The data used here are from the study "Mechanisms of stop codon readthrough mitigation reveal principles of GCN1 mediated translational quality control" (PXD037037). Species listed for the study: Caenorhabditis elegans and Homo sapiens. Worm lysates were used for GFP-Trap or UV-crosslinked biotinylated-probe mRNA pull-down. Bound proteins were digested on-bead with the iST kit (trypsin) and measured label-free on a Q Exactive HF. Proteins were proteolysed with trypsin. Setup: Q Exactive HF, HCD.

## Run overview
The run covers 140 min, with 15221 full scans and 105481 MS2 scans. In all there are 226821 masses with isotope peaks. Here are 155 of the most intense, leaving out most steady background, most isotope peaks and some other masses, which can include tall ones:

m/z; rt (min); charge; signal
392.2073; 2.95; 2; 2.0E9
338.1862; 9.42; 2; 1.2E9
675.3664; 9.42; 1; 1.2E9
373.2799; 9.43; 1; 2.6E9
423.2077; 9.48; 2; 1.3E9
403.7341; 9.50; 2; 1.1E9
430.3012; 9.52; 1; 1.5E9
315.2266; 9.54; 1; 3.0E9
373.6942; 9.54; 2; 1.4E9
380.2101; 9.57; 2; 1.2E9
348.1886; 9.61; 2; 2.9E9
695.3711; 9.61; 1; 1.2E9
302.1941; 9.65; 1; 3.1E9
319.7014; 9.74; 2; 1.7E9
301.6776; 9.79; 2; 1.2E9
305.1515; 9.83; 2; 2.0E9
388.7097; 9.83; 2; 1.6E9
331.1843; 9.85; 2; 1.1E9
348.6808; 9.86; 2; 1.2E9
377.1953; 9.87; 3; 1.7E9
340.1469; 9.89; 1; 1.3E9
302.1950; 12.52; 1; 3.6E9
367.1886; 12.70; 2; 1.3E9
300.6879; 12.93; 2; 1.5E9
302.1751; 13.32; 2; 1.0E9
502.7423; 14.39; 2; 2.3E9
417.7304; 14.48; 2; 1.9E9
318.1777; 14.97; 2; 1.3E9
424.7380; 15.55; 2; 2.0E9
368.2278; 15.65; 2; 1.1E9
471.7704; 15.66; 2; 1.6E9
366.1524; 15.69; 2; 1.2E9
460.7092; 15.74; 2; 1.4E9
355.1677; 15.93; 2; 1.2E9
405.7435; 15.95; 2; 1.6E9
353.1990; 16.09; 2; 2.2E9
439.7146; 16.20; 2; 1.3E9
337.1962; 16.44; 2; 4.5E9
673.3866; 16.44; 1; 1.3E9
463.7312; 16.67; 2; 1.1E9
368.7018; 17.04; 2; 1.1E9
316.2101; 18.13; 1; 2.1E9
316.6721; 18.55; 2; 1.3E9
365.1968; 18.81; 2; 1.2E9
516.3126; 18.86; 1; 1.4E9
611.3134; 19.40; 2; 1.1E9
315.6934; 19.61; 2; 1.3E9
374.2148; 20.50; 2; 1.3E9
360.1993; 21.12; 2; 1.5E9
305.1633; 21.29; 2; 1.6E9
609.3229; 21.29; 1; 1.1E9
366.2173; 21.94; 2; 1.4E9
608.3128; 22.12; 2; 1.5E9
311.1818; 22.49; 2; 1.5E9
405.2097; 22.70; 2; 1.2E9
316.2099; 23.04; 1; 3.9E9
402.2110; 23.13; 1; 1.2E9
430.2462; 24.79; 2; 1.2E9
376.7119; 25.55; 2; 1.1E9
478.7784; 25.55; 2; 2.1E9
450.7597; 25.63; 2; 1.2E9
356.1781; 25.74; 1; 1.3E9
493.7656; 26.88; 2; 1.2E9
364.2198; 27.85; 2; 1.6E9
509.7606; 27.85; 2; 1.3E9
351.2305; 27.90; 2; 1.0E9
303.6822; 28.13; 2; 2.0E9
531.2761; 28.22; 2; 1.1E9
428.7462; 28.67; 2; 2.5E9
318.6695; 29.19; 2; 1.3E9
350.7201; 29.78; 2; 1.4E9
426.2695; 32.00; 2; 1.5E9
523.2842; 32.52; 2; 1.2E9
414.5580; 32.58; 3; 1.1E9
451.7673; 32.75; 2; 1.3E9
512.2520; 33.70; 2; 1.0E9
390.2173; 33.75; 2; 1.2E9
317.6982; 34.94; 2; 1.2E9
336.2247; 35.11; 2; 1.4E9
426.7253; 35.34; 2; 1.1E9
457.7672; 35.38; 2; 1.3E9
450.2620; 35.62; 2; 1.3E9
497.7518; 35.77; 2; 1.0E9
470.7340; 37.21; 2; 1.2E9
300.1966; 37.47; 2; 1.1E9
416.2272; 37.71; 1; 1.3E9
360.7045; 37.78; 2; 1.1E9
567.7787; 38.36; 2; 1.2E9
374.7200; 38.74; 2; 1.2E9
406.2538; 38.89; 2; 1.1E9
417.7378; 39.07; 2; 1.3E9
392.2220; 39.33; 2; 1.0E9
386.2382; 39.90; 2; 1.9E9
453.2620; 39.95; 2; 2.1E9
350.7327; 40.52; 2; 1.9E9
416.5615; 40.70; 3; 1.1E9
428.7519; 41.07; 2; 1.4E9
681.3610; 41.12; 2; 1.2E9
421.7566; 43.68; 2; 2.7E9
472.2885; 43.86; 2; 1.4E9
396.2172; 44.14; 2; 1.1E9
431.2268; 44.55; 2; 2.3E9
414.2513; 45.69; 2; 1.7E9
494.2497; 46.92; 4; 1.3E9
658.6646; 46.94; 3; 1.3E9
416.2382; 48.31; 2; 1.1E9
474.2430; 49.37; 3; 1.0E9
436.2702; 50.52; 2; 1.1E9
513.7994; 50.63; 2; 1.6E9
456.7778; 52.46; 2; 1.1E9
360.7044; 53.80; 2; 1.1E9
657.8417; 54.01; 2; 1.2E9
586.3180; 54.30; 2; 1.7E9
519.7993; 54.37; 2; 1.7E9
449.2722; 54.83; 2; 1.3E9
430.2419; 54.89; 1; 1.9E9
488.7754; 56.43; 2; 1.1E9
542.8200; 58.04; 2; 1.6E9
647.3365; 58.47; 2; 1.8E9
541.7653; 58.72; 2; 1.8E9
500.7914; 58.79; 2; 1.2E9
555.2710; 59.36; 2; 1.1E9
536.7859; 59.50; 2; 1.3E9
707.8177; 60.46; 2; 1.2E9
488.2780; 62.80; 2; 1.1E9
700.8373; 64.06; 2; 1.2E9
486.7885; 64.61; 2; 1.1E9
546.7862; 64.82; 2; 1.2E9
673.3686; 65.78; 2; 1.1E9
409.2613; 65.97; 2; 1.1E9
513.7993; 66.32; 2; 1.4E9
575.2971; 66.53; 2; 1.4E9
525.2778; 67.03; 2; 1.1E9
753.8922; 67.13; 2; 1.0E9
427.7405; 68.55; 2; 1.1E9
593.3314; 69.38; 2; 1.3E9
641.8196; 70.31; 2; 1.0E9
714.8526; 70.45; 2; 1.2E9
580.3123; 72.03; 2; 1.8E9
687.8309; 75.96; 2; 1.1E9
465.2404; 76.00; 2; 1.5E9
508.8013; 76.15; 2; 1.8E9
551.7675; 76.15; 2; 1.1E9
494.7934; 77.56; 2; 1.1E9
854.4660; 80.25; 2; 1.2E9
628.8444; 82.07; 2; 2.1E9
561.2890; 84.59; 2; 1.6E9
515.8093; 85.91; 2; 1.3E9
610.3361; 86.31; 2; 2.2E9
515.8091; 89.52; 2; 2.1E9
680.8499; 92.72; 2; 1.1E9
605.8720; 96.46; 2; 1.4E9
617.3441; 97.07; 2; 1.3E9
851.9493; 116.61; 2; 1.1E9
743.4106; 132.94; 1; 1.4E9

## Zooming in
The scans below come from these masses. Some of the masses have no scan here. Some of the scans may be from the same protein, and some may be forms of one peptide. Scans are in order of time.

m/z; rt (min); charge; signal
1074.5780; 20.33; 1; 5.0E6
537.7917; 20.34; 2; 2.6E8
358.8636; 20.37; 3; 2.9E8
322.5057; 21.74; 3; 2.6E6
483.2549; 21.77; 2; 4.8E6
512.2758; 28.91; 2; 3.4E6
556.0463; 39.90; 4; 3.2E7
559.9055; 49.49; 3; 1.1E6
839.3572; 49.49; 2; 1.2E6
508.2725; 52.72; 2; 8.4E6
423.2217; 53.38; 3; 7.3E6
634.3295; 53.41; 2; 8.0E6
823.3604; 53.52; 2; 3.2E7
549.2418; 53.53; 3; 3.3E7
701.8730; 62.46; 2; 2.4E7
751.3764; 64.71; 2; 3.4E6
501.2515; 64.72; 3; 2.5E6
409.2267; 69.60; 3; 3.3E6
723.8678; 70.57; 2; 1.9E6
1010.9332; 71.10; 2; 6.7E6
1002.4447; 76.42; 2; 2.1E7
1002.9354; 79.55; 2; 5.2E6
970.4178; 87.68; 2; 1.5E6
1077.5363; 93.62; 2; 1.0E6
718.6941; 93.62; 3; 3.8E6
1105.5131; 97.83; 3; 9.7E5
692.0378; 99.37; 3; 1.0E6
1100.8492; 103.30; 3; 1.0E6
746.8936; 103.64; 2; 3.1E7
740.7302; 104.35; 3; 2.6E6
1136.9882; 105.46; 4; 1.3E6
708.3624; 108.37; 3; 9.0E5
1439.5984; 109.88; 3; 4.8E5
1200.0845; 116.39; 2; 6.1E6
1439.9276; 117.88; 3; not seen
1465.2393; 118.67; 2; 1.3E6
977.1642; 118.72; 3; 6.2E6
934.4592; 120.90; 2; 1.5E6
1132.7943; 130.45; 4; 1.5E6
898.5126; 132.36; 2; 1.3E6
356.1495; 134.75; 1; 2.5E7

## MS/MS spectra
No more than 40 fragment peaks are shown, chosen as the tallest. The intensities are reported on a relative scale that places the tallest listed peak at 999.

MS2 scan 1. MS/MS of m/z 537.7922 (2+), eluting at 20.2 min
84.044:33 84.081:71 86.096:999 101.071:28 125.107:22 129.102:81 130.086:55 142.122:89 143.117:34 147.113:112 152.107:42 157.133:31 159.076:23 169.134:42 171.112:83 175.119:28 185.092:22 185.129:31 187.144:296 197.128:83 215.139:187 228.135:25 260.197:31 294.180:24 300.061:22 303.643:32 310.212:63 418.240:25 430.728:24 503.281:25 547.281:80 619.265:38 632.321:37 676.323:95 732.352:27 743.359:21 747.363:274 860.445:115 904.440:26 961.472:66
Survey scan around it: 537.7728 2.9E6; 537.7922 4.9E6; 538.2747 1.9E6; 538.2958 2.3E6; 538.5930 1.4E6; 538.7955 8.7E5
Interpretation: LTIAEERDK (99%)
From: Small ribosomal subunit protein eS4, X isoform (RPS4X, P62701, Homo sapiens) (or a close relative)
Peak annotations: 84.044 immonium E-18; 84.081 immonium K-17; 86.096 immonium L/I; 129.102 y1-18; 130.086 y1-17; 147.113 y1; 157.133 int IA-28; 185.129 int IA; 187.144 a2; 197.128 b2-18; 215.139 b2; 310.212 b3-18; 418.240 y3; 430.728 y7^2; 547.281 y4; 676.323 y5; 747.363 y6; 860.445 y7
Further peaks fit a co-eluting peptide: LGGSQEDQIK [z=2] - 171.112 b2; 228.135 b3; 260.197 y2; 503.281 y4; 632.321 y5; 904.440 y8

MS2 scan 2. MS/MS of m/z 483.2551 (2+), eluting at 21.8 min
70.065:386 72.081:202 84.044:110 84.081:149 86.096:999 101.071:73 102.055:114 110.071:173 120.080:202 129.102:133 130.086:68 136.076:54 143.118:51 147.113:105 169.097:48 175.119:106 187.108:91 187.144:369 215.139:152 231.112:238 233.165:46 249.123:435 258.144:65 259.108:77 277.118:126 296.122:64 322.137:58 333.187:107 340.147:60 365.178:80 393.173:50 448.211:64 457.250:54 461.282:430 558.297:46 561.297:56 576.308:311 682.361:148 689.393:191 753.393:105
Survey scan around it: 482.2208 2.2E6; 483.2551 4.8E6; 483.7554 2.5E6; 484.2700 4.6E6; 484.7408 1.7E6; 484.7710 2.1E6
Interpretation: EFLDGTRK (99%)
From: Protein PML (PML, P29590, Homo sapiens)
Peak annotations: 84.044 immonium E-18; 84.081 immonium K-17; 86.096 immonium L/I; 102.055 a1; 120.080 immonium F; 129.102 y1-18; 130.086 y1-17; 147.113 y1; 249.123 a2; 259.108 b2-18; 277.118 b2; 461.282 y4; 558.297 y5-18; 576.308 y5; 689.393 y6

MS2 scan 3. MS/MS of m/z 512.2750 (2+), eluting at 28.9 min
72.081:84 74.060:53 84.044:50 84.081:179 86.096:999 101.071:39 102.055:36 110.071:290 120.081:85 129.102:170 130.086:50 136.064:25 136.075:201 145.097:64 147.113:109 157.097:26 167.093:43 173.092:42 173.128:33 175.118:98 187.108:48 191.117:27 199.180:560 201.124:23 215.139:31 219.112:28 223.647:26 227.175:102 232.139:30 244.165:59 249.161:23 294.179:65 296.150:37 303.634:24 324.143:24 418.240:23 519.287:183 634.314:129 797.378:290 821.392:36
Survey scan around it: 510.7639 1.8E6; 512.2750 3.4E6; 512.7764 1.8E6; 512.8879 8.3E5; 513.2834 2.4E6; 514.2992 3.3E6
Interpretation: LIYDTK(cm)GR (75%)
From: Small ribosomal subunit protein eS4, X isoform (RPS4X, P62701, Homo sapiens), if the peptide is right
Peak annotations: 74.060 immonium T; 86.096 immonium L/I; 136.075 immonium Y; 175.118 y1; 199.180 a2; 227.175 b2; 232.139 y2; 418.240 y3; 519.287 y4; 634.314 y5; 797.378 y6

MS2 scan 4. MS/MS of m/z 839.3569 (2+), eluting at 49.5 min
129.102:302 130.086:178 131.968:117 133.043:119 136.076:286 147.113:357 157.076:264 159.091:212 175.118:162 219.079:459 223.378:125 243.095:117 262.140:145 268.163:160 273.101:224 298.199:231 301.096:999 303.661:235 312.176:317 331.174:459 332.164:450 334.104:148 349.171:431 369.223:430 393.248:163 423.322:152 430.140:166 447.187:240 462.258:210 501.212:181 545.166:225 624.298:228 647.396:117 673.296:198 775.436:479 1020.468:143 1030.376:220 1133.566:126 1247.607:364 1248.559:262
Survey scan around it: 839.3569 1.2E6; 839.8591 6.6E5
Interpretation: M(ox)H(ox)EDINEEWISDK (90%)
From: NADH-ubiquinone oxidoreductase 75 kDa subunit, mitochondrial (NDUFS1, P28331, Homo sapiens)
Peak annotations: 129.102 y1-18; 130.086 y1-17; 147.113 y1; 159.091 immonium W; 262.140 y2; 273.101 a2; 301.096 b2; 349.171 y3; 430.140 b3; 462.258 y4; 545.166 b4; 1020.468 y8; 1030.376 b8; 1248.559 y10

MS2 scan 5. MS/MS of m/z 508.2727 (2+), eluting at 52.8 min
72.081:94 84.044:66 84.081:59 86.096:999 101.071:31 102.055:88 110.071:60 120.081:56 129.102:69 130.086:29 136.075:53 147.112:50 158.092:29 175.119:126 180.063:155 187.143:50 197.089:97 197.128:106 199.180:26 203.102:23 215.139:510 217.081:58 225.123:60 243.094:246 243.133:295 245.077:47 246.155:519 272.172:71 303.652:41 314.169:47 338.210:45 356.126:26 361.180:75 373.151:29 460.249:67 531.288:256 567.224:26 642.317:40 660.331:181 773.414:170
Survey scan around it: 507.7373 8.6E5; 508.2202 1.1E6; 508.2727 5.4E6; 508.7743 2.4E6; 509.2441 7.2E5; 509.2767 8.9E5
Interpretation: ELLEAVDAR (99%)
From: Protein PML (PML, P29590, Homo sapiens)
Peak annotations: 72.081 immonium V; 84.044 immonium E-18; 86.096 immonium L/I; 102.055 a1; 158.092 y1-17; 175.119 y1; 215.139 a2; 225.123 b2-18; 243.133 b2; 246.155 y2; 314.169 int LEA; 338.210 b3-18; 361.180 y3; 460.249 y4; 531.288 y5; 642.317 y6-18; 660.331 y6; 773.414 y7

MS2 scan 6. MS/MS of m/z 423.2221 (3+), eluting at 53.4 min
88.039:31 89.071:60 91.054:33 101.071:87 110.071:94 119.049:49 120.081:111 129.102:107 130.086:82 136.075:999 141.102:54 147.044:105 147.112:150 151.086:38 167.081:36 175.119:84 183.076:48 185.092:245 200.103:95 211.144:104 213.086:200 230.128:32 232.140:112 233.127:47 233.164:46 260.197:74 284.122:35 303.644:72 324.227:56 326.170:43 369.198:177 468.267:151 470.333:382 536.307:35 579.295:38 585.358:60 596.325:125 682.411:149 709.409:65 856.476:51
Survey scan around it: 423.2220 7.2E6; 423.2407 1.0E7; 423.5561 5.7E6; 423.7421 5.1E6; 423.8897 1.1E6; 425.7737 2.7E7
Interpretation: DPAQFLQVHGR (99%)
From: CLK4-associating serine/arginine rich protein (CLASRP, Q8N2M8, Homo sapiens)
Peak annotations: 88.039 a1; 101.071 immonium Q; 110.071 immonium H; 120.081 immonium F; 175.119 y1; 185.092 a2; 213.086 b2; 232.140 y2; 284.122 b3; 369.198 y3; 468.267 y4; 579.295 y5-17; 596.325 y5; 709.409 y6; 856.476 y7

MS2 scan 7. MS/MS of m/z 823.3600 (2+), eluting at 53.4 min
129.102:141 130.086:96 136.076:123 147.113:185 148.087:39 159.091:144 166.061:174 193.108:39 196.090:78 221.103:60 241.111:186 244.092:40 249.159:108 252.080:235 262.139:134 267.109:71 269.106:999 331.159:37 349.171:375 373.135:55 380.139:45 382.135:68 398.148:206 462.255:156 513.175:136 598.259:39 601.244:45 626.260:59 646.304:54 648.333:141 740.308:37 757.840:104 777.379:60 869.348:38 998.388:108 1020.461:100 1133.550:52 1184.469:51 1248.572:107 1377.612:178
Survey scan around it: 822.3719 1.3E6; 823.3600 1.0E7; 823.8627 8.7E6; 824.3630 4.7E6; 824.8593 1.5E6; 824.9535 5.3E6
Against scan 4, this peptide measures about 31.99 Da lighter. Recurring here: scan 4's y1, y2, y3, y4, y8 and y10. Moved by the same mass: that scan's b2 to 269.106, b3 to 398.148, b4 to 513.175, b8 to 998.388.
Interpretation: MHEDINEEWISDK (99%)
From: NADH-ubiquinone oxidoreductase 75 kDa subunit, mitochondrial (NDUFS1, P28331, Homo sapiens)
Peak annotations: 129.102 y1-18; 130.086 y1-17; 147.113 y1; 159.091 immonium W; 241.111 a2; 244.092 int NE; 262.139 y2; 267.109 int HE; 269.106 b2; 331.159 y3-18; 349.171 y3; 373.135 int NEE; 380.139 b3-18; 382.135 int HED; 398.148 b3; 462.255 y4; 513.175 b4; 626.260 b5; 648.333 y5; 740.308 b6; 757.840 y12^2; 777.379 y6; 869.348 b7; 998.388 b8; 1020.461 y8; 1133.550 y9; 1184.469 b9; 1248.572 y10; 1377.612 y11

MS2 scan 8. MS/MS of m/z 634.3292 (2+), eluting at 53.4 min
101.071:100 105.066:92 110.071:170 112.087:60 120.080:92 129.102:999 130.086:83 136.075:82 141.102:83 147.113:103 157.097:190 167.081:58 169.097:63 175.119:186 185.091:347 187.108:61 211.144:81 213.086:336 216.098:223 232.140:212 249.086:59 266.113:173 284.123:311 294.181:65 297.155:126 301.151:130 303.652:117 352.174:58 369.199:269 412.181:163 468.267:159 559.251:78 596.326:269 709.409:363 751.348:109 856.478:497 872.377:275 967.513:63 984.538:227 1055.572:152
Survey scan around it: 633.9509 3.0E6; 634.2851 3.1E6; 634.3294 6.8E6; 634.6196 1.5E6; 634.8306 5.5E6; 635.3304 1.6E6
The same neutral mass as scan 6, at another charge and at about the same time. Recurring here: that scan's b3, y1, y2, y3, y4, y5, y6 and y7.
Interpretation: DPAQFLQVHGR (99%)
From: CLK4-associating serine/arginine rich protein (CLASRP, Q8N2M8, Homo sapiens)
Peak annotations: 101.071 immonium Q; 110.071 immonium H; 112.087 immonium R-17; 120.080 immonium F; 141.102 int PA-28; 169.097 int PA; 175.119 y1; 185.091 a2; 213.086 b2; 232.140 y2; 266.113 b3-18; 284.123 b3; 297.155 int PAQ; 352.174 y3-17; 369.199 y3; 412.181 b4; 468.267 y4; 559.251 b5; 596.326 y5; 709.409 y6; 856.478 y7; 967.513 y8-17; 984.538 y8; 1055.572 y9

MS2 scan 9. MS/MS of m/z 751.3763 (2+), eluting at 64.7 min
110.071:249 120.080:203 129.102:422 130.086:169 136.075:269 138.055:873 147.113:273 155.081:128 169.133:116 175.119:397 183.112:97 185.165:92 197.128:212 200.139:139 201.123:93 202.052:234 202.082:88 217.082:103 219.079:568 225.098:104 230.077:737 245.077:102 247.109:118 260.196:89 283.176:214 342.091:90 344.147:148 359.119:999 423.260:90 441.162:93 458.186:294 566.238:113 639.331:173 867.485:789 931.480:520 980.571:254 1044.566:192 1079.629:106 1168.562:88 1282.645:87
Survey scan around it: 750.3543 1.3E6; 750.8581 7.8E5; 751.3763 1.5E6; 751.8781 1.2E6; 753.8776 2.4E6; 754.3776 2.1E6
Interpretation: NDEVLPVM(ox)YIHR (90%)
From: Smad nuclear-interacting protein 1 (SNIP1, Q8TAD8, Homo sapiens)
Peak annotations: 110.071 immonium H; 136.075 immonium Y; 175.119 y1; 202.082 a2; 230.077 b2; 342.091 b3-17; 344.147 int DEV; 359.119 b3; 441.162 b4-17; 458.186 b4; 867.485 y7-64; 931.480 y7; 980.571 y8-64; 1044.566 y8; 1079.629 y9-64

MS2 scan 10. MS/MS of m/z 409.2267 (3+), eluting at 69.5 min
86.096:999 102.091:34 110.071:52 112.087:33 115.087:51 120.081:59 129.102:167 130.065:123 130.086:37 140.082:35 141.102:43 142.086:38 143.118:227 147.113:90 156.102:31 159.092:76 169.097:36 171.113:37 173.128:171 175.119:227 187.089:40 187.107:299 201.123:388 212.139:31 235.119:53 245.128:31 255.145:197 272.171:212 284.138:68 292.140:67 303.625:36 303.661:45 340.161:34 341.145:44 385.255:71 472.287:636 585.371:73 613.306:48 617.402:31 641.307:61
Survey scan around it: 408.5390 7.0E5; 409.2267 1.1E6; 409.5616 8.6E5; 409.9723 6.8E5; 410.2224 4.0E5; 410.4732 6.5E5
Interpretation: GNK(cm)PWISLPR (70%)
From: Small ribosomal subunit protein eS4, X isoform (RPS4X, P62701, Homo sapiens) (or a close relative), if the peptide is right
Peak annotations: 86.096 immonium L/I; 112.087 immonium R-17; 159.092 immonium W; 173.128 int IS-28; 175.119 y1; 201.123 int IS; 255.145 y2-17; 272.171 y2; 284.138 int PW; 340.161 b3-18; 341.145 b3-17; 385.255 y3; 472.287 y4; 585.371 y5; 613.306 a5; 641.307 b5

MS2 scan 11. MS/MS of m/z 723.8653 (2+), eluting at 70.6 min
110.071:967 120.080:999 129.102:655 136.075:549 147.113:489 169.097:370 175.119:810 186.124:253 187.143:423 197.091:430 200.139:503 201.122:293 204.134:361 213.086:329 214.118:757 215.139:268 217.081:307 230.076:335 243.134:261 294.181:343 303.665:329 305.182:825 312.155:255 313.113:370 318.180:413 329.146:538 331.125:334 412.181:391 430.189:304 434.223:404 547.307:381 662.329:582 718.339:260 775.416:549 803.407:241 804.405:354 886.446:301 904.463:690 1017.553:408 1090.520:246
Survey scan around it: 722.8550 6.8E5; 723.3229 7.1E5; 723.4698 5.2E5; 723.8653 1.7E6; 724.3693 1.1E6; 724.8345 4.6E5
Interpretation: VNDTIQ(deam)IDLETGK (99%)
From: Small ribosomal subunit protein eS4, X isoform (RPS4X, P62701, Homo sapiens)
Peak annotations: 129.102 y1-18; 147.113 y1; 186.124 a2; 187.143 int TI-28; 197.091 b2-17; 204.134 y2; 214.118 b2; 215.139 int TI; 217.081 int DT; 230.076 int ND; 243.134 int IQ(deam); 305.182 y3; 313.113 int NDT-18; 329.146 b3; 331.125 int NDT; 412.181 b4-18; 430.189 b4; 434.223 y4; 547.307 y5; 662.329 y6; 775.416 y7; 886.446 y8-18; 904.463 y8; 1017.553 y9

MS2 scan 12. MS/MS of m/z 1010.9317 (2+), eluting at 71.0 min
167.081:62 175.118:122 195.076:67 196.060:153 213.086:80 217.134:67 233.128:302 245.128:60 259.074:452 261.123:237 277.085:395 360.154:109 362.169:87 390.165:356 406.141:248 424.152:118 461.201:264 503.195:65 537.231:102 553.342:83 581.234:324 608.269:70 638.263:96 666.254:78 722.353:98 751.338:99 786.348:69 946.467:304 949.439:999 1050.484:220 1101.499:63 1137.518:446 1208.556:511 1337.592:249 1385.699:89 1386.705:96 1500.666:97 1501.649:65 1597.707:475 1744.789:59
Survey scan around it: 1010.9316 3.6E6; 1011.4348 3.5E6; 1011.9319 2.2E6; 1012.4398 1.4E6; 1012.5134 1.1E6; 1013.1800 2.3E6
Interpretation: no confident match

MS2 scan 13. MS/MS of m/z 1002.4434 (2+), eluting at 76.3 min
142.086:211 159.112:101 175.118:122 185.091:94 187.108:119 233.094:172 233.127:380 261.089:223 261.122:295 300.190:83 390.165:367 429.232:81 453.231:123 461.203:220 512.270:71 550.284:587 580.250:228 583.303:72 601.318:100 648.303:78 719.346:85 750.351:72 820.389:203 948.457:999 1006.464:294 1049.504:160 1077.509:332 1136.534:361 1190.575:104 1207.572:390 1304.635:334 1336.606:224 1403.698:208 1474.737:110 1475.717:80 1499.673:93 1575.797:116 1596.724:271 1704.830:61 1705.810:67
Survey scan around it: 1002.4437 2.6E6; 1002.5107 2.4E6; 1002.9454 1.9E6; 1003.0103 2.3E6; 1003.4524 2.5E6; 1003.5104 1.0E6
Interpretation: EMFPYEASTPTGISASC(cam)R (99%)
From: Lamina-associated polypeptide 2, isoforms beta/gamma (TMPO, P42167, Homo sapiens)
Peak annotations: 175.118 y1; 233.094 a2; 261.089 b2; 390.165 int PYE; 461.203 int PYEA; 580.250 y5; 750.351 y7; 948.457 y9; 1049.504 y10; 1136.534 y11; 1207.572 y12; 1336.606 y13; 1499.673 y14; 1596.724 y15

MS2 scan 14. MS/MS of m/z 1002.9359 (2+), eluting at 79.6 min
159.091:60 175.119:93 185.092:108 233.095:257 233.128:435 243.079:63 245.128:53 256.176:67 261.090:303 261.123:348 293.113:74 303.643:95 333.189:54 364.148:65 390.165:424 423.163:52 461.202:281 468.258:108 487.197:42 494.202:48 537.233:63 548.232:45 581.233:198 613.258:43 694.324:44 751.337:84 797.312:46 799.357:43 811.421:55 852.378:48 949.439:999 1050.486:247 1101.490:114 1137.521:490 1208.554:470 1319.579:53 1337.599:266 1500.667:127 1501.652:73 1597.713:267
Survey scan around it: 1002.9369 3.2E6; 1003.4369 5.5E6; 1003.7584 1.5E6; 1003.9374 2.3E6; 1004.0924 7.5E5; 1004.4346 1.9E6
Interpretation: no peptide assigned

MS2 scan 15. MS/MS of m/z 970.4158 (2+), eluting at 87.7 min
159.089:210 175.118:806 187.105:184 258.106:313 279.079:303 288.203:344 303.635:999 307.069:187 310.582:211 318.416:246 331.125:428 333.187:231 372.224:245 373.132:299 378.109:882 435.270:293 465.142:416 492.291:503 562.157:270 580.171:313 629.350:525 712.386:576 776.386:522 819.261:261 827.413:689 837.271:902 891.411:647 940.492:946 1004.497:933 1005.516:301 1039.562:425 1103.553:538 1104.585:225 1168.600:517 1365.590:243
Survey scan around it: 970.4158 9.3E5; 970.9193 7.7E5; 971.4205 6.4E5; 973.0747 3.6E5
Interpretation: C(pyrocam)YASDQEVLDM(ox)HGFLR (75%)
From: Protein PML (PML, P29590, Homo sapiens), if the peptide is right
Peak annotations: 175.118 y1; 258.106 int QE; 279.079 a2; 288.203 y2; 331.125 int SDQ; 373.132 int DQE; 378.109 b3; 435.270 y3; 465.142 b4; 492.291 y4; 562.157 b5-18; 580.171 b5; 629.350 y5; 712.386 y6-64; 776.386 y6; 819.261 b7-18; 827.413 y7-64; 837.271 b7; 891.411 y7; 940.492 y8-64; 1004.497 y8; 1039.562 y9-64; 1103.553 y9; 1168.600 y10-64

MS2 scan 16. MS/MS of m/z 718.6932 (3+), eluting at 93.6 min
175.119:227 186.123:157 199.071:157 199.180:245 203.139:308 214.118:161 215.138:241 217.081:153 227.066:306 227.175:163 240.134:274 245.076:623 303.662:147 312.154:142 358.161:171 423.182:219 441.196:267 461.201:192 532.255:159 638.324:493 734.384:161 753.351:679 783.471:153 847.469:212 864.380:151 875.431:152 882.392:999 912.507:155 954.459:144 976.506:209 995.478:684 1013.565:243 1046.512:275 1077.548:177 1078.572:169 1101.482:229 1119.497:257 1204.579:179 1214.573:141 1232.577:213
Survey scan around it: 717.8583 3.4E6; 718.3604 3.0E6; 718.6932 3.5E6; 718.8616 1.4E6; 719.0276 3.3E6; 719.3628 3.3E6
Interpretation: EKPSFELSGALLEDTNTFR (90%)
From: Smad nuclear-interacting protein 1 (SNIP1, Q8TAD8, Homo sapiens)
Peak annotations: 175.119 y1; 240.134 b2-18; 358.161 int LED; 461.201 int PSFE; 638.324 y5; 753.351 y6; 864.380 y7-18; 882.392 y7; 995.478 y8; 1046.512 b10

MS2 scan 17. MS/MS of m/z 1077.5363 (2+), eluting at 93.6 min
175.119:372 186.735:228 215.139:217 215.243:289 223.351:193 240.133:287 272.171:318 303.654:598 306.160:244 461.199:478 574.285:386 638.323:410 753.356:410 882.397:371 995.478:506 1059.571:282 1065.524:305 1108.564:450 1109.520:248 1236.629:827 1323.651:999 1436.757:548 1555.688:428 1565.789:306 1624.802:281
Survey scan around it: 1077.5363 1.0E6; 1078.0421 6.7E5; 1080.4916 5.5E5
The same neutral mass as scan 16, at another charge and at about the same time. Recurring here: scan 16's y1, y5, y6, y7 and y8.
Interpretation: EKPSFELSGALLEDTNTFR (99%)
From: Smad nuclear-interacting protein 1 (SNIP1, Q8TAD8, Homo sapiens)
Peak annotations: 175.119 y1; 240.133 b2-18; 574.285 int PSFEL; 638.323 y5; 753.356 y6; 882.397 y7; 995.478 y8; 1108.564 y9; 1236.629 y11; 1323.651 y12; 1436.757 y13; 1565.789 y14

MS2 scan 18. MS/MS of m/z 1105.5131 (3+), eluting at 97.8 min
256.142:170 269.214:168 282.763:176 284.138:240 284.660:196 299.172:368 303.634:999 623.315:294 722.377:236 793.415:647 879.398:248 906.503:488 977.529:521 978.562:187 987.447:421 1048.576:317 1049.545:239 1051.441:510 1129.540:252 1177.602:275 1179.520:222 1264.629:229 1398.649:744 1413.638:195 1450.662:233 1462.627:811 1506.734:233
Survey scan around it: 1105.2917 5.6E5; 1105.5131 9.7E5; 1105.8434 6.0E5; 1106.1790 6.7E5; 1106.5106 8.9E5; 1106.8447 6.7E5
Interpretation: VHLDSAVALAAESPVNMM(ox)PWQGDTNNM(ox)IDR (45%); VHLDSAVALAAESPVNM(ox)MPWQGDTNNM(ox)IDR (40%)
The peaks do not settle the modification site.
From: CLK4-associating serine/arginine rich protein (CLASRP, Q8N2M8, Homo sapiens)
Peak annotations (best match): 256.142 int PW-28; 284.138 int PW; 623.315 b6; 722.377 b7; 793.415 b8; 879.398 y7; 906.503 b9; 977.529 b10; 987.447 y9-64; 1048.576 b11; 1051.441 y9; 1177.602 b12; 1179.520 y10; 1264.629 b13; 1462.627 y12

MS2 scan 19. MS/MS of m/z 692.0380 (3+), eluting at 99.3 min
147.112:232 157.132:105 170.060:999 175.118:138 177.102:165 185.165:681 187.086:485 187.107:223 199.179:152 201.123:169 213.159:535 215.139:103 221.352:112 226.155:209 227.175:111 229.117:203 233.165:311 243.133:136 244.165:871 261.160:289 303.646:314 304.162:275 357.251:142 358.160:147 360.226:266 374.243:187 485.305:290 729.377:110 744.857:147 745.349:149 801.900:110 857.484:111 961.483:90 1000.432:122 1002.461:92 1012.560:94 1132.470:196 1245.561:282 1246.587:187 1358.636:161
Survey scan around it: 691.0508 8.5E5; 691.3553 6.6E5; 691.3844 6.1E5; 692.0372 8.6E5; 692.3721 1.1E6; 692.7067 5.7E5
Interpretation: VLFLLGADGGC(cam)ITRQ(deam)DLPK (25%); VLFLLGADGGC(cam)ITRQDLPK with an M+1 precursor (10%)
Deamidation and a 13C precursor both add about 1 Da.
From: NADH-ubiquinone oxidoreductase 75 kDa subunit, mitochondrial (NDUFS1, P28331, Homo sapiens), if the peptide is right
Peak annotations (best match): 147.112 y1; 185.165 a2; 213.159 b2; 226.155 y2-18; 244.165 y2; 357.251 y3; 358.160 int Q(deam)DL; 360.226 b3; 374.243 int LFL; 744.857 y14^2

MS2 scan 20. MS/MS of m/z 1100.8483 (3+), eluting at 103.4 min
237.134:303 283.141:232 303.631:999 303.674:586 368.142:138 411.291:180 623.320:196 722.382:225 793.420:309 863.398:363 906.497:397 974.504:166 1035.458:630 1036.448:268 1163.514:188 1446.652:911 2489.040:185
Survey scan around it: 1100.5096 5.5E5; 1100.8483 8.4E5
Interpretation: VHLDSAVALAAESPVNMM(ox)PWQGDTNNMIDR with an M+2 precursor (45%); VHLDSAVALAAESPVNM(ox)MPWQGDTNNMIDR with an M+2 precursor (40%)
The peaks do not settle the modification site.
From: CLK4-associating serine/arginine rich protein (CLASRP, Q8N2M8, Homo sapiens)
Peak annotations (best match): 237.134 b2; 623.320 b6; 722.382 b7; 793.420 b8; 863.398 y7; 906.497 b9; 1035.458 y9; 1163.514 y10; 1446.652 y12; 2489.040 y22-17

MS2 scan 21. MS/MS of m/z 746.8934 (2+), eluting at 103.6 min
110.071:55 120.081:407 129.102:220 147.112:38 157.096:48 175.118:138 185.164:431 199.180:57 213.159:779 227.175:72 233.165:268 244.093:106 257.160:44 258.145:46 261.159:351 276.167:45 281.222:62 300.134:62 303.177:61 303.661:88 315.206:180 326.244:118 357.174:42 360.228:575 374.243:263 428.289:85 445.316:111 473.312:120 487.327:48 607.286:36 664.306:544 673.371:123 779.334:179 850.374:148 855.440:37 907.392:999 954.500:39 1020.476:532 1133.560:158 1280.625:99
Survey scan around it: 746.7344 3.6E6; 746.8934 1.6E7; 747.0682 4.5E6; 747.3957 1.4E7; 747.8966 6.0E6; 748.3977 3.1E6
Interpretation: unidentified

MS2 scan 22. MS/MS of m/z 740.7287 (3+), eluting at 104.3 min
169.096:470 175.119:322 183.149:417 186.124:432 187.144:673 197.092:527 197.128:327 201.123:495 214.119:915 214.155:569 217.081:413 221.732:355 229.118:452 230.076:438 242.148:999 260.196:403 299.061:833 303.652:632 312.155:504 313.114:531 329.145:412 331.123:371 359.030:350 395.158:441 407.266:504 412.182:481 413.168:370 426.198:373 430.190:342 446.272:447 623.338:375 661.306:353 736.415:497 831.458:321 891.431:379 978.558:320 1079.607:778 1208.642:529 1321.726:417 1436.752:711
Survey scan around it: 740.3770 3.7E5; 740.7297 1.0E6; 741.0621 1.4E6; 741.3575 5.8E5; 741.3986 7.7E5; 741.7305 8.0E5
Compared with scan 11, this peptide measures about 773.45 Da heavier. Recurring here: scan 11's b2, b3 and b4.
Interpretation: VNDTIQIDLETGK(cam)ITDFIK (75%)
From: Small ribosomal subunit protein eS4, X isoform (RPS4X, P62701, Homo sapiens), if the peptide is right
Peak annotations: 186.124 a2; 197.092 b2-17; 201.123 int ID-28; 214.119 b2; 214.155 int IQ-28; 217.081 int DT; 229.118 int ID; 230.076 int ND; 242.148 int IQ; 260.196 y2; 313.114 int NDT-18; 329.145 b3; 331.123 int NDT; 407.266 y3; 412.182 b4-18; 413.168 b4-17; 430.190 b4; 623.338 y5; 736.415 y6; 978.558 y8; 1079.607 y9; 1208.642 y10; 1321.726 y11; 1436.752 y12

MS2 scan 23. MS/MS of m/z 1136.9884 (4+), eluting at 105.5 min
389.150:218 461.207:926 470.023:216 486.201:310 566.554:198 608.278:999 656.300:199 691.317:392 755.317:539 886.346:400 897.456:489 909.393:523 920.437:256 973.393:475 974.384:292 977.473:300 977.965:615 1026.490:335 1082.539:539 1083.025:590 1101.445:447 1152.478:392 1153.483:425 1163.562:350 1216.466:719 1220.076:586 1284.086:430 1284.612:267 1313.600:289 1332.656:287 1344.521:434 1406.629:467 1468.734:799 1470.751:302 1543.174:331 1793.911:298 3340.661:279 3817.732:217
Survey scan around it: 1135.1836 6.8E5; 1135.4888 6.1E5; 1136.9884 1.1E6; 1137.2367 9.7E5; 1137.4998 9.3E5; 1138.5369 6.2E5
Interpretation: AREGVMEFLLANHPLDC(cam)PIC(cam)DQGGEC(cam)DLQDQSMM(ox)FGNDR with an M+3 precursor (90%)
From: NADH-ubiquinone oxidoreductase 75 kDa subunit, mitochondrial (NDUFS1, P28331, Homo sapiens)
Peak annotations: 389.150 int LDC(cam); 461.207 y4; 486.201 int PLDC(cam); 608.278 y5; 691.317 y6-64; 755.317 y6; 886.346 y7; 897.456 b16^2; 909.393 y8-64; 920.437 b8; 973.393 y8; 977.473 b17^2; 1082.539 b19^2; 1101.445 y9; 1152.478 y10-64; 1153.483 y10-64 iso1; 1216.466 y10; 1220.076 b21^2; 1284.086 b22^2; 1344.521 y11; 1468.734 b13; 1543.174 b27^2; 1793.911 b16

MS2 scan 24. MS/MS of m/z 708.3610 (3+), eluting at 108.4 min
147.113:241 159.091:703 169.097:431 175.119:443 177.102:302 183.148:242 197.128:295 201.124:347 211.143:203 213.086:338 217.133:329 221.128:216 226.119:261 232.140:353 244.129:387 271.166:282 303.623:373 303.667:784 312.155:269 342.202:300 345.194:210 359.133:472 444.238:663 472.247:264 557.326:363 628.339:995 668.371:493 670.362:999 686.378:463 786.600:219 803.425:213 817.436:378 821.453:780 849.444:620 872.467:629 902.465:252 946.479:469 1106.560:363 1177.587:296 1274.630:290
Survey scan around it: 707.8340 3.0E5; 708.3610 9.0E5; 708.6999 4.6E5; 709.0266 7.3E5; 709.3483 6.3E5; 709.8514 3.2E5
Interpretation: VRTDITYPAGFMDVISID(-h2o)K (90%)
From: Small ribosomal subunit protein eS4, X isoform (RPS4X, P62701, Homo sapiens)
Peak annotations: 147.113 y1; 226.119 y2-18; 244.129 y2; 444.238 y4; 472.247 b4; 557.326 y5; 668.371 b6-18; 686.378 b6; 821.453 a7; 849.444 b7; 902.465 y8; 1106.560 y10; 1177.587 y11; 1274.630 y12

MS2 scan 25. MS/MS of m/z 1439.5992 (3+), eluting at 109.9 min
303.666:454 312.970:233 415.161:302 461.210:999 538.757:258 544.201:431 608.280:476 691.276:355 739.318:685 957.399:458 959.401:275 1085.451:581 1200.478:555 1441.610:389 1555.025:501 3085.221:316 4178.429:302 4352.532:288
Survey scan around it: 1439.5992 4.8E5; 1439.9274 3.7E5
Interpretation: EGVM(ox)EFLLANHPLDC(cam)PIC(cam)DQGGEC(cam)DLQDQSMMFGNDR with an M+2 precursor (40%); EGVM(ox)EFLLAN(deam)HPLDC(cam)PIC(cam)DQGGEC(cam)DLQDQSMMFGNDR with an M+1 precursor (15%)
Deamidation and a 13C precursor both add about 1 Da.
From: NADH-ubiquinone oxidoreductase 75 kDa subunit, mitochondrial (NDUFS1, P28331, Homo sapiens), if the peptide is right
Peak annotations (best match): 415.161 b4-18; 461.210 y4; 544.201 b5-18; 608.280 y5; 691.276 b6-18; 739.318 y6; 957.399 y8; 1085.451 y9; 1200.478 y10; 1441.610 y12

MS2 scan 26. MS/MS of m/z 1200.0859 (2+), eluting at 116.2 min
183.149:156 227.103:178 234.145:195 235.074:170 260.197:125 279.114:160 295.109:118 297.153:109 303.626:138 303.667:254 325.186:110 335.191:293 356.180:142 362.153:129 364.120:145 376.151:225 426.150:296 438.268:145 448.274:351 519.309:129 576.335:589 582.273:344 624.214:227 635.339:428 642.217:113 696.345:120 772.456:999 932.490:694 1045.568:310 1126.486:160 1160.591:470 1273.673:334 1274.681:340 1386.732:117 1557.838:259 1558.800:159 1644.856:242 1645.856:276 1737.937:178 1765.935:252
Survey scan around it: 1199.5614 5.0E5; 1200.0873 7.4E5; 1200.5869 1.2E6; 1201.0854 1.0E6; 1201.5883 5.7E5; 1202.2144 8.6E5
Interpretation: MFM(ox)SELSGNIIDIC(cam)PVGALTSK (50%); M(ox)FMSELSGNIIDIC(cam)PVGALTSK (50%)
The peaks do not settle the modification site.
From: NADH-ubiquinone oxidoreductase 75 kDa subunit, mitochondrial (NDUFS1, P28331, Homo sapiens)
Peak annotations (best match): 234.145 y2; 235.074 int M(ox)S; 279.114 b2; 295.109 int FM(ox); 325.186 int PVGA; 335.191 y3; 362.153 b3-64; 426.150 b3; 438.268 int PVGAL; 448.274 y4; 519.309 y5; 576.335 y6; 624.214 b5-18; 642.217 b5; 772.456 y8; 932.490 y9; 1045.568 y10; 1126.486 b10; 1160.591 y11; 1273.673 y12; 1274.681 y12 iso1; 1557.838 y15; 1644.856 y16; 1645.856 y16 iso1

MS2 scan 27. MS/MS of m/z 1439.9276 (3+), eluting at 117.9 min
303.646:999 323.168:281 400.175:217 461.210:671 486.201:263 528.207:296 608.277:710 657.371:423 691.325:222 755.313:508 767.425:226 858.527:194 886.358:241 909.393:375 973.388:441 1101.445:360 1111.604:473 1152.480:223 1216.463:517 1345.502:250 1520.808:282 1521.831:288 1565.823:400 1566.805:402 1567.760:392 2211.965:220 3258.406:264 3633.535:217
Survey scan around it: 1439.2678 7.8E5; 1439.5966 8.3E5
Interpretation: EGVMEFLLAN(deam)HPLDC(cam)PIC(cam)DQGGEC(cam)DLQDQSMM(ox)FGNDR with an M+2 precursor (35%); EGVMEFLLANHPLDC(cam)PIC(cam)DQGGEC(cam)DLQ(deam)DQSMM(ox)FGNDR with an M+2 precursor (20%)
From: NADH-ubiquinone oxidoreductase 75 kDa subunit, mitochondrial (NDUFS1, P28331, Homo sapiens), if the peptide is right
Peak annotations (best match): 461.210 y4; 486.201 int PLDC(cam); 528.207 b5-18; 608.277 y5; 755.313 y6; 886.358 y7; 909.393 y8-64; 973.388 y8; 1101.445 y9; 1152.480 y10-64; 1216.463 y10; 1567.760 b14

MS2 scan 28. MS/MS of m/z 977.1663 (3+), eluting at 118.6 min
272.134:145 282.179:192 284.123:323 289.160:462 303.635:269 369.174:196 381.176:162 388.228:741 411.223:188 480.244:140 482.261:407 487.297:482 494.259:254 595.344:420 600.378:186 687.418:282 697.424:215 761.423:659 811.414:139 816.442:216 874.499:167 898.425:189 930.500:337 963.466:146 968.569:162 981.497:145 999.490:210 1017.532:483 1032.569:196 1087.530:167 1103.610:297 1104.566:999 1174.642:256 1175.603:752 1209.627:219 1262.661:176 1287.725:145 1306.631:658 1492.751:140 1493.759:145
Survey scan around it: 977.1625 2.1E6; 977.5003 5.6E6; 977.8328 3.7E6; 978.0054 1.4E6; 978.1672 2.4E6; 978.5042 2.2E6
Interpretation: IDGPVISESTPIAETIMASSNESLVVNR (99%)
From: Lamina-associated polypeptide 2, isoforms beta/gamma (TMPO, P42167, Homo sapiens)
Peak annotations: 272.134 y2-17; 282.179 int PIA; 289.160 y2; 369.174 int DGPV; 388.228 y3; 411.223 int PIAE; 482.261 b5; 487.297 y4; 595.344 b6; 600.378 y5; 687.418 y6; 811.414 b8; 816.442 y7; 930.500 y8; 981.497 b10-18; 999.490 b10; 1017.532 y9; 1087.530 y10-17; 1104.566 y10; 1175.603 y11; 1209.627 b12; 1262.661 b13-18; 1306.631 y12; 1492.751 b15-18; 1493.759 b15-18 iso1

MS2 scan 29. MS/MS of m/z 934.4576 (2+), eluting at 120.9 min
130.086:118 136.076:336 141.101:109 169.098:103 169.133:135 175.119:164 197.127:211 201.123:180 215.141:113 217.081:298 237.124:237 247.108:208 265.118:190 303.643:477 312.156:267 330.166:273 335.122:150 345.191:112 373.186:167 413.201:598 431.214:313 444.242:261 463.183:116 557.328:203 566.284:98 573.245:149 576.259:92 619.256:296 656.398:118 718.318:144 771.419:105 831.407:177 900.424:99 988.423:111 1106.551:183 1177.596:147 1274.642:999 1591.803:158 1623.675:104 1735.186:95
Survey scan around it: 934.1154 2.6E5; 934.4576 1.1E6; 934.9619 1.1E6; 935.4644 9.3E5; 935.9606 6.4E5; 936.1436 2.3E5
Against scan 24, this peptide measures about 255.16 Da lighter. Shared peaks include scan 24's y4, y5, y10, y11 and y12. Shifted by that mass: scan 24's b4 to 217.081 (b2 here), b6 to 431.214 (b4 here).
Interpretation: TDITYPAGFMDVISID(-h2o)K (75%); TDITYPAGFMDVIS(-h2o)IDK (15%)
The peaks do not settle the modification site.
From: Small ribosomal subunit protein eS4, X isoform (RPS4X, P62701, Homo sapiens)
Peak annotations (best match): 130.086 y1-17; 136.076 immonium Y; 141.101 int PA-28; 169.098 int PA; 201.123 int IS; 217.081 b2; 237.124 int TY-28; 247.108 int TY-18; 265.118 int TY; 312.156 b3-18; 330.166 b3; 373.186 int PAGF; 413.201 b4-18; 431.214 b4; 444.242 y4; 557.328 y5; 576.259 b5-18; 619.256 int PAGFMD; 656.398 y6; 771.419 y7; 1106.551 y10; 1177.596 y11; 1274.642 y12

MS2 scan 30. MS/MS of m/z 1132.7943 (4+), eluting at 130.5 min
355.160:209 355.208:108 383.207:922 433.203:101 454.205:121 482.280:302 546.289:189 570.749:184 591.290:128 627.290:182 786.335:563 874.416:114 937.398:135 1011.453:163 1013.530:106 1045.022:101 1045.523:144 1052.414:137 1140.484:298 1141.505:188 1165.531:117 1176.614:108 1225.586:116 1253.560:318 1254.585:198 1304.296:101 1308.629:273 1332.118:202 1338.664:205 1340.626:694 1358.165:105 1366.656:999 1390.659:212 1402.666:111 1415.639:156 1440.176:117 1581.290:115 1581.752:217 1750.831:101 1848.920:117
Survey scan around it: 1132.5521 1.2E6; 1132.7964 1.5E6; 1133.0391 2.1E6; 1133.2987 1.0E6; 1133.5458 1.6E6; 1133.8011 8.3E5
Interpretation: DNDGRLDPQELLPWVVPNNQGIAQEEALHLIDEM(ox)DLNGDK with an M+1 precursor (15%); DNDGRLDPQELLPWVVPNN(deam)QGIAQEEALHLIDEM(ox)DLNGDK (15%); DNDGRLDPQELLPWVVPN(deam)NQGIAQEEALHLIDEM(ox)DLNGDK (15%); DNDGRLDPQELLPWVVPNNQ(deam)GIAQEEALHLIDEM(ox)DLNGDK (5%)
From: Reticulocalbin-2 (RCN2, Q14257, Homo sapiens), if the peptide is right
Peak annotations (best match): 355.160 int PQE; 383.207 int PWV; 433.203 y4; 454.205 int PNNQ; 546.289 y5; 570.749 b10^2; 627.290 b11^2; 786.335 b7; 937.398 y8; 1011.453 b9; 1052.414 y9; 1140.484 b10; 1253.560 b11; 1308.629 y24-64^2; 1332.118 y24-17^2; 1338.664 a12; 1340.626 y24^2; 1366.656 b12; 1415.639 y12; 1581.290 y28^2; 1581.752 y14-18

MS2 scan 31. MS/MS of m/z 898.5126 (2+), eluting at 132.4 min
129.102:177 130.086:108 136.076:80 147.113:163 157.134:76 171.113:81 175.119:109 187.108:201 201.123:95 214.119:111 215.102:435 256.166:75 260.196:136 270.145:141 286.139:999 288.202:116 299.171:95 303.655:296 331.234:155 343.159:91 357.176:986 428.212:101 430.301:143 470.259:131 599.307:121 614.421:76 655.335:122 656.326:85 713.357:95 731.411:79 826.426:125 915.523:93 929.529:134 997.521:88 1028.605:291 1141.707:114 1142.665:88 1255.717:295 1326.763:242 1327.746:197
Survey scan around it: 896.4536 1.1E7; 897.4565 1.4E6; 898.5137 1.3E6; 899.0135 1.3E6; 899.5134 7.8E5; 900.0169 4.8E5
Interpretation: DVAAIAGGLVDAEALVALK (99%)
From: NADH-ubiquinone oxidoreductase 75 kDa subunit, mitochondrial (NDUFS1, P28331, Homo sapiens)
Peak annotations: 129.102 y1-18; 130.086 y1-17; 147.113 y1; 171.113 int VA; 187.108 a2; 215.102 b2; 256.166 int AAI; 260.196 y2; 286.139 b3; 299.171 int IAGG; 331.234 y3; 357.176 b4; 430.301 y4; 470.259 b5; 614.421 y6; 655.335 b8; 929.529 y9; 1028.605 y10; 1255.717 y13; 1326.763 y14

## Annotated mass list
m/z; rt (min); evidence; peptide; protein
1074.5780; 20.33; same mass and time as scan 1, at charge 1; LTIAEERDK; RPS4X (or a close relative)
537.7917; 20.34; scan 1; LTIAEERDK; RPS4X (or a close relative)
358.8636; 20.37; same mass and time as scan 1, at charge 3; LTIAEERDK; RPS4X (or a close relative)
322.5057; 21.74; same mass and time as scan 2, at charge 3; EFLDGTRK; PML
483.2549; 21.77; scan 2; EFLDGTRK; PML
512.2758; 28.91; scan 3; LIYDTK(cm)GR (uncertain); RPS4X, if the peptide is right
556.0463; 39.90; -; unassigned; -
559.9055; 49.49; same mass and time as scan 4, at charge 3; M(ox)H(ox)EDINEEWISDK; NDUFS1
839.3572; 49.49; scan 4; M(ox)H(ox)EDINEEWISDK; NDUFS1
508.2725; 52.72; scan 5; ELLEAVDAR; PML
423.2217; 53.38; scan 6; DPAQFLQVHGR; CLASRP
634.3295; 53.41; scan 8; DPAQFLQVHGR; CLASRP
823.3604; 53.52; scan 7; MHEDINEEWISDK; NDUFS1
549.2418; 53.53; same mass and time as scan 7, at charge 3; MHEDINEEWISDK; NDUFS1
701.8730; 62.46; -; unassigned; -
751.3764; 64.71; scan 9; NDEVLPVM(ox)YIHR; SNIP1
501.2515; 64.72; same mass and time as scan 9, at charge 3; NDEVLPVM(ox)YIHR; SNIP1
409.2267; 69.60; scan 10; GNK(cm)PWISLPR (uncertain); RPS4X (or a close relative), if the peptide is right
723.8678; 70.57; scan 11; VNDTIQ(deam)IDLETGK; RPS4X
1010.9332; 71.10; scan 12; unassigned; -
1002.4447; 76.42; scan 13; EMFPYEASTPTGISASC(cam)R; TMPO
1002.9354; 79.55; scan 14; unassigned; -
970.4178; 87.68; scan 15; C(pyrocam)YASDQEVLDM(ox)HGFLR (uncertain); PML, if the peptide is right
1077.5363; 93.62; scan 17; EKPSFELSGALLEDTNTFR; SNIP1
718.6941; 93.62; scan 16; EKPSFELSGALLEDTNTFR; SNIP1
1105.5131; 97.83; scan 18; VHLDSAVALAAESPVNMM(ox)PWQGDTNNM(ox)IDR (site uncertain); CLASRP
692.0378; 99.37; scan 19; VLFLLGADGGC(cam)ITRQ(deam)DLPK (only a guess); NDUFS1, if the peptide is right
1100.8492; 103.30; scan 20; VHLDSAVALAAESPVNMM(ox)PWQGDTNNMIDR with an M+2 precursor (site uncertain); CLASRP
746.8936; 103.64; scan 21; unassigned; -
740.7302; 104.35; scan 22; VNDTIQIDLETGK(cam)ITDFIK (uncertain); RPS4X, if the peptide is right
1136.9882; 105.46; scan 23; AREGVMEFLLANHPLDC(cam)PIC(cam)DQGGEC(cam)DLQDQSMM(ox)FGNDR with an M+3 precursor; NDUFS1
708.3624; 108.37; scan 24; VRTDITYPAGFMDVISID(-h2o)K; RPS4X
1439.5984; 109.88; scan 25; EGVM(ox)EFLLANHPLDC(cam)PIC(cam)DQGGEC(cam)DLQDQSMMFGNDR with an M+2 precursor (only a guess); NDUFS1, if the peptide is right
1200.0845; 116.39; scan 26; MFM(ox)SELSGNIIDIC(cam)PVGALTSK (site uncertain); NDUFS1
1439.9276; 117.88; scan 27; EGVMEFLLAN(deam)HPLDC(cam)PIC(cam)DQGGEC(cam)DLQDQSMM(ox)FGNDR with an M+2 precursor (only a guess); NDUFS1, if the peptide is right
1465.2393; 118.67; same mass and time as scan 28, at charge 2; IDGPVISESTPIAETIMASSNESLVVNR; TMPO
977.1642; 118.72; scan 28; IDGPVISESTPIAETIMASSNESLVVNR; TMPO
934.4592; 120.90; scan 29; TDITYPAGFMDVISID(-h2o)K (site uncertain); RPS4X
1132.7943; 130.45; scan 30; DNDGRLDPQELLPWVVPNNQGIAQEEALHLIDEM(ox)DLNGDK with an M+1 precursor (only a guess); RCN2, if the peptide is right
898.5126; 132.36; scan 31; DVAAIAGGLVDAEALVALK; NDUFS1
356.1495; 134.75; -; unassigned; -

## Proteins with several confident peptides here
- Scans 1, 11, 24 and 29: 4 peptides of Small ribosomal subunit protein eS4, X isoform (RPS4X, P62701, Homo sapiens). These scans cover residues 76-94, 156-168 and 246-254 of its 263 residues. 1 of the peptides could also come from a close relative. Scans 3, 10 and 22 may belong here too.
- Scans 2 and 5: 2 peptides of Protein PML (PML, P29590, Homo sapiens). These scans cover residues 176-183 and 296-304 of its 882 residues. Scan 15 may belong here too.
- Scans 4, 7, 23, 26 and 31: 4 peptides of NADH-ubiquinone oxidoreductase 75 kDa subunit, mitochondrial (NDUFS1, P28331, Homo sapiens). These scans cover residues 112-150, 213-234, 277-289 and 337-355 of its 727 residues. Scans 19, 25 and 27 may belong here too.
- Scans 6, 8, 18 and 20: 2 peptides of CLK4-associating serine/arginine rich protein (CLASRP, Q8N2M8, Homo sapiens). These scans cover residues 36-46 and 50-79 of its 674 residues.
- Scans 9, 16 and 17: 2 peptides of Smad nuclear-interacting protein 1 (SNIP1, Q8TAD8, Homo sapiens). These scans cover residues 222-240 and 266-277 of its 396 residues.
- Scans 13 and 28: 2 peptides of Lamina-associated polypeptide 2, isoforms beta/gamma (TMPO, P42167, Homo sapiens). These scans cover residues 270-297 and 347-364 of its 454 residues.